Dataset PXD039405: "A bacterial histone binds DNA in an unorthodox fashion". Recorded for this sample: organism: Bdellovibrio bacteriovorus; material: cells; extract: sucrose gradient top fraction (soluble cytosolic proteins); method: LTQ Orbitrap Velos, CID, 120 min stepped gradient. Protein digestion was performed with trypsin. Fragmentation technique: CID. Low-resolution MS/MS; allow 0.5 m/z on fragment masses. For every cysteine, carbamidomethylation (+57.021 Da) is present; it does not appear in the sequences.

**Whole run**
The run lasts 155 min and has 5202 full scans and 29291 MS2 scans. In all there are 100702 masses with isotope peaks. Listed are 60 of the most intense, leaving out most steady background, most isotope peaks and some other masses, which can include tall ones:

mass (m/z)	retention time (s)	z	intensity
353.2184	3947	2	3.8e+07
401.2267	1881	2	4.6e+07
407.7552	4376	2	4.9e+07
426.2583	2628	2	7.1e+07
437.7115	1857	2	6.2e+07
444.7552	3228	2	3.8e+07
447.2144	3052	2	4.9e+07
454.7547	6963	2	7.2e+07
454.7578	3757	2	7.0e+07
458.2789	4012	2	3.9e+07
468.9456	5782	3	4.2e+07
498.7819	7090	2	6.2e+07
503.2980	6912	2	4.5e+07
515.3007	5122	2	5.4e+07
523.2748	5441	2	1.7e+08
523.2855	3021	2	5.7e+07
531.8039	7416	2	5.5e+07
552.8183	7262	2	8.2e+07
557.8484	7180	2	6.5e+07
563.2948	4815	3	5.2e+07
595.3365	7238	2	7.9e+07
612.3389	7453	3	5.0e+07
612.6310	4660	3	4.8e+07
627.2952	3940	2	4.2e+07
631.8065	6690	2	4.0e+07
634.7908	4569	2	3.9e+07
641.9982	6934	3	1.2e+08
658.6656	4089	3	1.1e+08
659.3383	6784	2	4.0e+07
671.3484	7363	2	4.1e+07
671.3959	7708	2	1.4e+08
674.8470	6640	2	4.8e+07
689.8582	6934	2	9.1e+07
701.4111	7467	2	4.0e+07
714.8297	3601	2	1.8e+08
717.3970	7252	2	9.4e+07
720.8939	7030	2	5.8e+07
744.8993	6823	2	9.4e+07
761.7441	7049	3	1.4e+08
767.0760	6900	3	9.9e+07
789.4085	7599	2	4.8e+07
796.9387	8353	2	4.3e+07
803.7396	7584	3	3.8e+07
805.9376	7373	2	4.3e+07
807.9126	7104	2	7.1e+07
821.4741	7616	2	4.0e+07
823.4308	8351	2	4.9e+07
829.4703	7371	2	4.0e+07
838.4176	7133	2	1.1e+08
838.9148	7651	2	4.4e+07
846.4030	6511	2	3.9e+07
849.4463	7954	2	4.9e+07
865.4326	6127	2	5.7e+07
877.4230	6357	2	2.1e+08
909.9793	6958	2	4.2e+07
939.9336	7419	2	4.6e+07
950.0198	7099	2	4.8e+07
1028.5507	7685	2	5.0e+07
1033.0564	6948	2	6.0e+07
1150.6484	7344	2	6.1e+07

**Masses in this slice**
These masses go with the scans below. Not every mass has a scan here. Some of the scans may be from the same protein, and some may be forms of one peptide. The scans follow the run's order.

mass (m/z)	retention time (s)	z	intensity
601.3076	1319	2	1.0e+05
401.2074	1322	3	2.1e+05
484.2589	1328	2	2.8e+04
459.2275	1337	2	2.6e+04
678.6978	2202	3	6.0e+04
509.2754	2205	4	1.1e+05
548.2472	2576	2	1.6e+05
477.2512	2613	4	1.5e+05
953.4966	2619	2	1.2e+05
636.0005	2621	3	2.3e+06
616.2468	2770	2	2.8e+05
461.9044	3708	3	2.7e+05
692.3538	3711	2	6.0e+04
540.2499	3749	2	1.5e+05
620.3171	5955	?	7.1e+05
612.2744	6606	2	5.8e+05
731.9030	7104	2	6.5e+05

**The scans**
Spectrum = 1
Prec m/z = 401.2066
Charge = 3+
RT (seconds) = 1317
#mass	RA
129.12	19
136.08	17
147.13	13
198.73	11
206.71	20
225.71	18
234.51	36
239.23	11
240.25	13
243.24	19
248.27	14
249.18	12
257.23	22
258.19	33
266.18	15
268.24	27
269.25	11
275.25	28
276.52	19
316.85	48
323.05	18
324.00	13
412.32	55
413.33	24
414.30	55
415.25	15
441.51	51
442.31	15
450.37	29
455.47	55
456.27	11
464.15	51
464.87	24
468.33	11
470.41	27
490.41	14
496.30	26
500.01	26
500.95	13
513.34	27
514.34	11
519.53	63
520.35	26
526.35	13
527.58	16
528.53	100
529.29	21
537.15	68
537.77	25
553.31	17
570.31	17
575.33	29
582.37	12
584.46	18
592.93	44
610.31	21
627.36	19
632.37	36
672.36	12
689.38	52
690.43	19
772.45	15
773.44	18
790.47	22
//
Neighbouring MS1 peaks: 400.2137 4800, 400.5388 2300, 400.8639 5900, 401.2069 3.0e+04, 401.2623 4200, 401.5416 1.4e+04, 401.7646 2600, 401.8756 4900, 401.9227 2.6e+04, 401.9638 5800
Identified fragments: 147.13 = y1+, 275.25 = y2+, 412.32 = y3+, 206.71 = y3++, 575.33 = y4+, 632.37 = y5+, 316.85 = y5++, 689.38 = y6+, 537.15 = y9++, 414.30 = b3+, 513.34 = b4+, 570.31 = b5+, 627.36 = b6+, 790.47 = b7+, 464.15 = b8++, 528.53 = b9++, 129.12 = y1-H2O+, 268.24 = b2-NH3+, 496.30 = b4-NH3+, 772.45 = b7-H2O+, 455.47 = b8-H2O++, 519.53 = b9-H2O++, 136.08 = Imm-Y, 415.25 = b3+ M+1, 514.34 = b4+ M+1, 690.43 = y6+ M+1
Peptide candidates:
1) QREVGGYHQK - very high
Source protein: PilZ domain-containing protein (Bd0378, Q6MQT2)

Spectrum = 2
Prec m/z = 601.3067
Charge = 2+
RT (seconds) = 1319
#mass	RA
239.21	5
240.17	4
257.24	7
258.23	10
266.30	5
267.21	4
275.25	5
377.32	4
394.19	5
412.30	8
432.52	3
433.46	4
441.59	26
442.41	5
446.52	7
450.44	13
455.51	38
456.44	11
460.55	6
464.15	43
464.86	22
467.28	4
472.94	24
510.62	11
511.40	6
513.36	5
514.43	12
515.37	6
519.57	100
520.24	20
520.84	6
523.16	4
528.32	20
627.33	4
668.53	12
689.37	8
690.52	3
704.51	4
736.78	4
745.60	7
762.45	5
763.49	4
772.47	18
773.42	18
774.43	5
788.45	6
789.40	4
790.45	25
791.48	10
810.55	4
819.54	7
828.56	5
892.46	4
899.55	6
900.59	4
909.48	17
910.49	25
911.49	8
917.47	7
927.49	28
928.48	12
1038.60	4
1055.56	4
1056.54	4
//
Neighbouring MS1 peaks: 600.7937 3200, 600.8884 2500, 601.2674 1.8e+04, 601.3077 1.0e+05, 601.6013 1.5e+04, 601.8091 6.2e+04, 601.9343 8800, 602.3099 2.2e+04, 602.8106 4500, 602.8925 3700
Same neutral mass as scan 1, in a different charge state and at about the same time. Shared peaks include scan 1's b4+, b6+, b7+, b8++, y2+, y3+ and y6+.
Identified fragments: 275.25 = y2+, 412.30 = y3+, 689.37 = y6+, 788.45 = y7+, 917.47 = y8+, 513.36 = b4+, 627.33 = b6+, 790.45 = b7+, 927.49 = b8+, 464.15 = b8++, 258.23 = y2-NH3+, 394.19 = y3-H2O+, 450.44 = y8-H2O++, 1056.54 = y9-NH3+, 772.47 = b7-H2O+, 773.42 = b7-NH3+, 909.48 = b8-H2O+, 910.49 = b8-NH3+, 455.51 = b8-H2O++, 1038.60 = b9-NH3+, 519.57 = b9-H2O++, 762.45 = a7+, 528.32 = b9++ or y9-H2O++, 690.52 = y6+ M+1, 774.43 = b7-NH3+ M+1, 789.40 = y7+ M+1, 791.48 = b7+ M+1, 911.49 = b8-NH3+ M+1, 928.48 = b8+ M+1
Peptide candidates:
1) QREVGGYHQK - very high
Source protein: PilZ domain-containing protein (Bd0378, Q6MQT2)

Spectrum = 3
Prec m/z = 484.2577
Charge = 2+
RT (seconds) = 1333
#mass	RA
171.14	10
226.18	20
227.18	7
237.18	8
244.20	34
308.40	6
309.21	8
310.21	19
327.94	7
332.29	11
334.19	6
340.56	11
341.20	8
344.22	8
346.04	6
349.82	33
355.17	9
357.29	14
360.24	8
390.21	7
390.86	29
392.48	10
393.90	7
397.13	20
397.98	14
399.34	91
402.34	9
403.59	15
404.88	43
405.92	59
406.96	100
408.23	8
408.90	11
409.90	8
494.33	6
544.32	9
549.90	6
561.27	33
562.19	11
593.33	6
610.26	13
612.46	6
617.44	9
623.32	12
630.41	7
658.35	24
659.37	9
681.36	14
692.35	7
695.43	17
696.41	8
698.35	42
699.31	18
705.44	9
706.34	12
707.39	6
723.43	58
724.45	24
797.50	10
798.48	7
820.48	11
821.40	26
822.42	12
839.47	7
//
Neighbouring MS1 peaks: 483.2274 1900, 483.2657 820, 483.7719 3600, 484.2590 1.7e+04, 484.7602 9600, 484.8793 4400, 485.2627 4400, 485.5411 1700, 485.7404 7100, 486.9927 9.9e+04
Identified fragments: -
Peptide candidates: unknown

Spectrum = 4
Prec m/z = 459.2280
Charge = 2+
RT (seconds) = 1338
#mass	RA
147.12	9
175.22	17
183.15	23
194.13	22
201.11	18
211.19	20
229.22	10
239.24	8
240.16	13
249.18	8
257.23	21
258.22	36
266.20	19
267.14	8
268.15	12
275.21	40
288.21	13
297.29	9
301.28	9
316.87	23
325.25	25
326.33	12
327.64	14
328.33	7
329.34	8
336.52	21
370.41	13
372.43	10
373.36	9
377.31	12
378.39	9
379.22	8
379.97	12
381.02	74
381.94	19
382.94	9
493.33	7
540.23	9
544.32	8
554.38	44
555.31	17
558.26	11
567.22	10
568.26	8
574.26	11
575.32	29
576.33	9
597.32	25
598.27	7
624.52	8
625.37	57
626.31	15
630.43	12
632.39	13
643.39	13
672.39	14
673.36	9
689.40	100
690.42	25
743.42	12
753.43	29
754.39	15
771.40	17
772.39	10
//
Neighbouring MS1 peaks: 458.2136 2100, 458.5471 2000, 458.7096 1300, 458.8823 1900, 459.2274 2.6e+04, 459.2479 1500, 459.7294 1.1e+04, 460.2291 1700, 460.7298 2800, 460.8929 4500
Compared with scan 1, the neutral mass is about 284.16 Da lighter. Recurring here: that scan's y1+, y2+, y4+, y5+, y5++ and y6+. Shifted by that mass: that scan's b4+ to 229.22 (b2+ here).
Identified fragments: 147.12 = y1+, 275.21 = y2+, 575.32 = y4+, 632.39 = y5+, 316.87 = y5++, 689.40 = y6+, 229.22 = b2+, 643.39 = b6+, 771.40 = b7+, 257.23 = y2-H2O+, 211.19 = b2-H2O+, 268.15 = b3-H2O+, 325.25 = b4-H2O+, 625.37 = b6-H2O+, 753.43 = b7-H2O+, 201.11 = a2+, 258.22 = a3+, 576.33 = y4+ M+1, 626.31 = b6-H2O+ M+1, 690.42 = y6+ M+1, 772.39 = b7+ M+1
Peptide candidates:
1) EVGGYHQK - very high
Source protein: PilZ domain-containing protein (Bd0378, Q6MQT2)

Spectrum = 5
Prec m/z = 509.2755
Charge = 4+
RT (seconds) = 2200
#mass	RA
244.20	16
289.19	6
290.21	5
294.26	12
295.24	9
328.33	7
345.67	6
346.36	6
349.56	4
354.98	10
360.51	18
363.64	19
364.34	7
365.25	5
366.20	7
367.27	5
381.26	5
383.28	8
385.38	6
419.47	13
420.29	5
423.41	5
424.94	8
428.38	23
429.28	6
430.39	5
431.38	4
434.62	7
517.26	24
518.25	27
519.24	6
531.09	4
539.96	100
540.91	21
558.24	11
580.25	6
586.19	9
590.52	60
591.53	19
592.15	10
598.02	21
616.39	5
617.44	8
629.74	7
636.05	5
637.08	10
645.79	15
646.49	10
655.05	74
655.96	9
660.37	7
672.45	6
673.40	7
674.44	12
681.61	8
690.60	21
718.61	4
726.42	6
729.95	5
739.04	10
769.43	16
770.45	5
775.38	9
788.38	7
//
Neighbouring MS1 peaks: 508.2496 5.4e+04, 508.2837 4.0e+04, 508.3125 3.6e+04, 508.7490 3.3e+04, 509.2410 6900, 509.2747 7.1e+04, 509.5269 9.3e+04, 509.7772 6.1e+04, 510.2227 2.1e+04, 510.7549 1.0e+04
Identified fragments: 244.20 = y2+, 539.96 = y10++, 590.52 = y11++, 690.60 = y13++, 739.04 = y14++, 558.24 = b5+, 363.64 = b7++, 428.38 = b8++, 580.25 = y5-H2O+, 518.25 = b10-H2O++, 674.44 = b13-H2O++, 655.05 = y12++ or b6+
Peptide candidates:
1) KKGDEPAETPLAQAKPEPK - very high
Source protein: PilZ domain-containing protein (Bd0378, Q6MQT2)

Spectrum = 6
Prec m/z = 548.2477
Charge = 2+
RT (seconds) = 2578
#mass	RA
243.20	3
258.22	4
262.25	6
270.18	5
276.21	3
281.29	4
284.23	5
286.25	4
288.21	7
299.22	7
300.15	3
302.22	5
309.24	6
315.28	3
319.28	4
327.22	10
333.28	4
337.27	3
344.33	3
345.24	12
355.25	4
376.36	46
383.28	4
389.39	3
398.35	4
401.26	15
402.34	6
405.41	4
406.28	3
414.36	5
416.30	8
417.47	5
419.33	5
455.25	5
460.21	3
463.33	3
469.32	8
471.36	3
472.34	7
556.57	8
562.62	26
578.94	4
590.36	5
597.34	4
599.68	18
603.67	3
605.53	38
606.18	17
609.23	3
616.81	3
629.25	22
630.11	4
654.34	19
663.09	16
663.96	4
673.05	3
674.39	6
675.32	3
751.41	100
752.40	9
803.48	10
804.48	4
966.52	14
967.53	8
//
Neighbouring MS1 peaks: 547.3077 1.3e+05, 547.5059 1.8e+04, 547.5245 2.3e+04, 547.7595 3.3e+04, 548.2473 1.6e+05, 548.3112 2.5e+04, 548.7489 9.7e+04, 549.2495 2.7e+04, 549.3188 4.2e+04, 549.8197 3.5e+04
Identified fragments: 469.32 = y3+, 597.34 = y4+, 654.34 = y5+, 751.41 = y6+, 376.36 = y6++, 345.24 = b4+, 327.22 = b4-H2O+, 609.23 = b7-H2O+, 752.40 = y6+ M+1
Peptide candidates:
1) ADGTPGQFM(ox)R - high
Source protein: AroE protein (aroE, Q6MMW5)

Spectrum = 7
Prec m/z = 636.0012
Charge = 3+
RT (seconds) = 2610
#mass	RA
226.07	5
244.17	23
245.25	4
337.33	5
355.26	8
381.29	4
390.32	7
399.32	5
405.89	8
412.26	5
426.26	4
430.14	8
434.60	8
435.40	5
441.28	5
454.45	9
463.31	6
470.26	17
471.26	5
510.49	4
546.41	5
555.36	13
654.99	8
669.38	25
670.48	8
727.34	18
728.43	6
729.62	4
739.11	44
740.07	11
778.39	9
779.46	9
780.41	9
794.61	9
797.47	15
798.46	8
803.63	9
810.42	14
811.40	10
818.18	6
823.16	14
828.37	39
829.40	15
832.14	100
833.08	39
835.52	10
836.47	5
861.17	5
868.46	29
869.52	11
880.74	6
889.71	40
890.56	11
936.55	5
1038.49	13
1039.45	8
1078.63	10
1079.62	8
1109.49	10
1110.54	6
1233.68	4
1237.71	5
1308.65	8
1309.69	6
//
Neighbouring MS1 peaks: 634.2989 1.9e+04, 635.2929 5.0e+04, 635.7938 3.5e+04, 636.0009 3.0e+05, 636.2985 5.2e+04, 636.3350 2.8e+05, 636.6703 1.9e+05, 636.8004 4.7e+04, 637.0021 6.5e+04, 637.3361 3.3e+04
Compared with scan 5, this peptide measures about 128.09 Da lighter. Recurring here: scan 5's y2+ and y14++. Moved by the same mass: that scan's b5+ to 430.14 (b4+ here).
Identified fragments: 244.17 = y2+, 470.26 = y4+, 669.38 = y6+, 797.47 = y7+, 399.32 = y7++, 868.46 = y8+, 1078.63 = y10+, 739.11 = y14++, 803.63 = y15++, 861.17 = y16++, 889.71 = y17++, 430.14 = b4+, 727.34 = b7+, 828.37 = b8+, 463.31 = b9++, 1038.49 = b10+, 1109.49 = b11+, 555.36 = b11++, 1237.71 = b12+, 832.14 = b16++, 226.07 = y2-H2O+, 780.41 = y7-NH3+, 794.61 = y15-H2O++, 412.26 = b4-H2O+, 810.42 = b8-H2O+, 454.45 = b9-H2O++, 546.41 = b11-H2O++, 823.16 = b16-H2O++, 471.26 = y4+ M+1, 670.48 = y6+ M+1, 728.43 = b7+ M+1, 798.46 = y7+ M+1, 829.40 = b8+ M+1, 869.52 = y8+ M+1, 1039.45 = b10+ M+1, 1079.62 = y10+ M+1, 1110.54 = b11+ M+1
Peptide candidates:
1) KGDEPAETPLAQAKPEPK - very high
Source protein: PilZ domain-containing protein (Bd0378, Q6MQT2)

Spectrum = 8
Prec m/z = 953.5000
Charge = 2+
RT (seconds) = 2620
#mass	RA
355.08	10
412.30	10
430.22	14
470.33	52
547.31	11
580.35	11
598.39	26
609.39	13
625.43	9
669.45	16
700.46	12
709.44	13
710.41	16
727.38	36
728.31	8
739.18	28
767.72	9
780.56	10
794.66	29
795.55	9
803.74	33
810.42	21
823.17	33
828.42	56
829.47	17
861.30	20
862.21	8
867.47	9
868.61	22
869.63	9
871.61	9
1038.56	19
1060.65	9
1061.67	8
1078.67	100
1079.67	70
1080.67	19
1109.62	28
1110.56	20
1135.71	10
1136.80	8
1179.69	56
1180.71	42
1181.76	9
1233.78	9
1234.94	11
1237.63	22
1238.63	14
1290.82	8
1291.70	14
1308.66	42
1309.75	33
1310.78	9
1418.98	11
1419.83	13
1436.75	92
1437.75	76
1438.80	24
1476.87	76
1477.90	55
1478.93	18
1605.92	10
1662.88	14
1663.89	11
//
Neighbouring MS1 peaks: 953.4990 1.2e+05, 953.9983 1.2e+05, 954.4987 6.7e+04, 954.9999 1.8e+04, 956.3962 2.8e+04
The same neutral mass as scan 7, in a different charge state and at about the same time. Recurring here: that scan's b11+, b12+, y4+, y6+, y8+, y10+, y14++ and y15++.
Identified fragments: 470.33 = y4+, 669.45 = y6+, 868.61 = y8+, 1078.67 = y10+, 1179.69 = y11+, 1476.87 = y14+, 739.18 = y14++, 1605.92 = y15+, 803.74 = y15++, 430.22 = b4+, 727.38 = b7+, 828.42 = b8+, 1038.56 = b10+, 1109.62 = b11+, 1237.63 = b12+, 1436.75 = b14+, 1662.88 = b16+, 780.56 = y7-NH3+, 1060.65 = y10-H2O+, 794.66 = y15-H2O++, 412.30 = b4-H2O+, 709.44 = b7-H2O+, 710.41 = b7-NH3+, 810.42 = b8-H2O+, 1419.83 = b14-NH3+, 580.35 = b6-H2O+ or y5-H2O+, 598.39 = y5+ or b6+, 1290.82 = y12-H2O+ or b13-H2O+, 1291.70 = b13-NH3+ or y12-NH3+, 1308.66 = y12+ or b13+, 728.31 = b7+ M+1, 829.47 = b8+ M+1, 869.63 = y8+ M+1, 1079.67 = y10+ M+1, 1110.56 = b11+ M+1, 1180.71 = y11+ M+1, 1238.63 = b12+ M+1, 1437.75 = b14+ M+1, 1477.90 = y14+ M+1, 1663.89 = b16+ M+1
Peptide candidates:
1) KGDEPAETPLAQAKPEPK - very high
Source protein: PilZ domain-containing protein (Bd0378, Q6MQT2)

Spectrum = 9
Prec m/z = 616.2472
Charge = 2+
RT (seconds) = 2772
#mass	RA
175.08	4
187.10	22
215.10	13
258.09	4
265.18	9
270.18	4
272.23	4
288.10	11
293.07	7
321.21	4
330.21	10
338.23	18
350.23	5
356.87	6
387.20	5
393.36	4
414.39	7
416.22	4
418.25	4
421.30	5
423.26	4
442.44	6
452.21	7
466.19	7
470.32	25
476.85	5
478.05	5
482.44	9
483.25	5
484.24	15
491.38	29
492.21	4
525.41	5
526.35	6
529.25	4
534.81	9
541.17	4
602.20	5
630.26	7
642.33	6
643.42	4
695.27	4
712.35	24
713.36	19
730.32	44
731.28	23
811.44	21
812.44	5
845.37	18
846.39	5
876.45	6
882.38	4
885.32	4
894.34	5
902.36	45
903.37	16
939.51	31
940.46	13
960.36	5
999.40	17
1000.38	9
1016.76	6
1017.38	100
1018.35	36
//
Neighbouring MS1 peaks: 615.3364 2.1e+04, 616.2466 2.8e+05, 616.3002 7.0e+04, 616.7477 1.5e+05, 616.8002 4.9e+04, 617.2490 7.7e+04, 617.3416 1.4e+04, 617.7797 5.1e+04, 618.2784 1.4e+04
Identified fragments: -
Peptide candidates: no reliable match

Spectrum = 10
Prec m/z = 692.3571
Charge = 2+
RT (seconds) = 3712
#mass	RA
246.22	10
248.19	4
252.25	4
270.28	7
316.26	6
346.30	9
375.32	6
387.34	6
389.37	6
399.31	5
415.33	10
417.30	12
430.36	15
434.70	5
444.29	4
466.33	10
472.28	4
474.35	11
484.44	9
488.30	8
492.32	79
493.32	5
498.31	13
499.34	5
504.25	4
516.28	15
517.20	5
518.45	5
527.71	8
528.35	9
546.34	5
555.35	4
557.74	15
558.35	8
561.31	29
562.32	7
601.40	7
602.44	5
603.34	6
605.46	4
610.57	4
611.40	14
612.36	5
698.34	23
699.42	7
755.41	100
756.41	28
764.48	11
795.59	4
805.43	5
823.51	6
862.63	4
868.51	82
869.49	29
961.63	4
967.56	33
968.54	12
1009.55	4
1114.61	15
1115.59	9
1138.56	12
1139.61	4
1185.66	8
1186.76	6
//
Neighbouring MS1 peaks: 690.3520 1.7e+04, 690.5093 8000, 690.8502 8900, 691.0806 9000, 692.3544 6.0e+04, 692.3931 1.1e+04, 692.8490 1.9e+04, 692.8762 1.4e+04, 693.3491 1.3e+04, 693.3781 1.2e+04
Identified fragments: 246.22 = y2+, 375.32 = y3+, 504.25 = y4+, 561.31 = y5+, 698.34 = y6+, 755.41 = y7+, 868.51 = y8+, 967.56 = y9+, 484.44 = y9++, 1114.61 = y10+, 557.74 = y10++, 1185.66 = y11+, 270.28 = b3+, 417.30 = b4+, 516.28 = b5+, 823.51 = b8+, 1009.55 = b10+, 1138.56 = b11+, 252.25 = b3-H2O+, 399.31 = b4-H2O+, 498.31 = b5-H2O+, 611.40 = b6-H2O+, 805.43 = b8-H2O+, 862.63 = b9-H2O+, 389.37 = a4+, 488.30 = a5+, 601.40 = a6+, 795.59 = a8+, 517.20 = b5+ M+1, 562.32 = y5+ M+1, 612.36 = b6-H2O+ M+1, 699.42 = y6+ M+1, 756.41 = y7+ M+1, 869.49 = y8+ M+1, 968.54 = y9+ M+1, 1115.59 = y10+ M+1, 1139.61 = b11+ M+1, 1186.76 = y11+ M+1
Peptide candidates:
1) TPAFVIGHGEEAR - very high
Source protein: AroE protein (aroE, Q6MMW5)

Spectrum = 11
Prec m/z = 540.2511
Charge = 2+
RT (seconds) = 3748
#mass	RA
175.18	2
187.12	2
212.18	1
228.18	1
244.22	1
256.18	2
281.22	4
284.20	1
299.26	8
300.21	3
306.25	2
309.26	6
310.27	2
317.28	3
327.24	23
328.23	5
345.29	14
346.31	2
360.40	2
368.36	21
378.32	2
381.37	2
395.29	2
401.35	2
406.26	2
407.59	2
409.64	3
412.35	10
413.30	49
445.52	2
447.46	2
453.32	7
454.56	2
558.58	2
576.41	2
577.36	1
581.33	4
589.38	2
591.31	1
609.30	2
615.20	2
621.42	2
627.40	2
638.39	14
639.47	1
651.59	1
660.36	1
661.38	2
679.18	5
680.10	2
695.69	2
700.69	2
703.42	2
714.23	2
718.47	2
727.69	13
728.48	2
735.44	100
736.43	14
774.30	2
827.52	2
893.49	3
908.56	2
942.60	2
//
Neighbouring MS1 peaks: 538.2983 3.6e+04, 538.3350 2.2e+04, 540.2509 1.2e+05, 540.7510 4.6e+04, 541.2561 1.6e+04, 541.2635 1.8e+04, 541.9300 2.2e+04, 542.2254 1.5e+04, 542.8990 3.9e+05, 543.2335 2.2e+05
Compared with scan 6, this peptide measures about 15.99 Da lighter. Recurring here: scan 6's b4+. Shifted by that mass, divided by the ion's charge: that scan's y3+ to 453.32, y4+ to 581.33, y5+ to 638.39, y6+ to 735.44, y6++ to 368.36.
Identified fragments: 306.25 = y2+, 453.32 = y3+, 581.33 = y4+, 638.39 = y5+, 735.44 = y6+, 368.36 = y6++, 893.49 = y8+, 447.46 = y8++, 345.29 = b4+, 327.24 = b4-H2O+, 317.28 = a4+, 639.47 = y5+ M+1, 736.43 = y6+ M+1
Peptide candidates:
1) ADGTPGQFMR - very high
Source protein: AroE protein (aroE, Q6MMW5)

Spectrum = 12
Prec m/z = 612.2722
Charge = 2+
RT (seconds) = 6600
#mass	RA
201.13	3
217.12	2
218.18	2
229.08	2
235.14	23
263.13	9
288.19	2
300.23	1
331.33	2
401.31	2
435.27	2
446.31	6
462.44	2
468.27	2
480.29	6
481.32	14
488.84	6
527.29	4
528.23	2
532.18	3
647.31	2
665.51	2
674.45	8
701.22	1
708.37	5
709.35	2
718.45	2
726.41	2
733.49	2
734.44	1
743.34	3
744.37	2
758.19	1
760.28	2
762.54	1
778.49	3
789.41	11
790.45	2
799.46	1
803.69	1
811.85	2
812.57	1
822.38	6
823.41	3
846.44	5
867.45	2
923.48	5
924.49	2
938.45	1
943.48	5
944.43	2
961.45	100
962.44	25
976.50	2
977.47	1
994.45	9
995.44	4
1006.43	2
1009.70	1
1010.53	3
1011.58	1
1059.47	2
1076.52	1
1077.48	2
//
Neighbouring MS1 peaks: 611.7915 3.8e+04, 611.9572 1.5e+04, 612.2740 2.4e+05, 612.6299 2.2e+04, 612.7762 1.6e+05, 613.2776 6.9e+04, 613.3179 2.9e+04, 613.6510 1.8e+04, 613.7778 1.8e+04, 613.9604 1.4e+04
Identified fragments: 218.18 = y2+, 331.33 = y3+, 446.31 = y4+, 674.45 = y6+, 789.41 = y7+, 846.44 = y8+, 961.45 = y9+, 481.32 = y9++, 263.13 = b2+, 1077.48 = b10+, 201.13 = y2-NH3+, 943.48 = y9-H2O+, 532.18 = b5-H2O+, 235.14 = a2+, 790.45 = y7+ M+1, 962.44 = y9+ M+1
Peptide candidates:
1) DFN(deam)GDDLDLAK - very high
Source protein: PilZ domain-containing protein (Bd0378, Q6MQT2)

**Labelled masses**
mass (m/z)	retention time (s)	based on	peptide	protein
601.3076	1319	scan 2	QREVGGYHQK	PilZ domain-containing protein (Q6MQT2)
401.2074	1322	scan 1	QREVGGYHQK	PilZ domain-containing protein (Q6MQT2)
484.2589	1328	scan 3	unknown	-
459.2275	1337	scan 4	EVGGYHQK	PilZ domain-containing protein (Q6MQT2)
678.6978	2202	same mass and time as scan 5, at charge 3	KKGDEPAETPLAQAKPEPK	PilZ domain-containing protein (Q6MQT2)
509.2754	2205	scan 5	KKGDEPAETPLAQAKPEPK	PilZ domain-containing protein (Q6MQT2)
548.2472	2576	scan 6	ADGTPGQFM(ox)R	aroE
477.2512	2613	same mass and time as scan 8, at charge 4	KGDEPAETPLAQAKPEPK	PilZ domain-containing protein (Q6MQT2)
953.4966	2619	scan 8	KGDEPAETPLAQAKPEPK	PilZ domain-containing protein (Q6MQT2)
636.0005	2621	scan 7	KGDEPAETPLAQAKPEPK	PilZ domain-containing protein (Q6MQT2)
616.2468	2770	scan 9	unknown	-
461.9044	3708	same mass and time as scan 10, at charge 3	TPAFVIGHGEEAR	aroE
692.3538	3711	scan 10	TPAFVIGHGEEAR	aroE
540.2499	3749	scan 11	ADGTPGQFMR	aroE
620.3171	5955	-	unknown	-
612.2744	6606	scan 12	DFN(deam)GDDLDLAK	PilZ domain-containing protein (Q6MQT2)
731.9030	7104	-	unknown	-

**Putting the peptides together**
- Scans 1, 2, 4, 5, 7, 8 and 12: 5 peptides of PilZ domain-containing protein (Bd0378, Q6MQT2). These scans cover residues 121-141 and 154-172 of its 289 residues.
- Scans 6, 10 and 11: 2 peptides of AroE protein (aroE, Q6MMW5). These scans cover residues 10-19 and 113-125 of its 277 residues.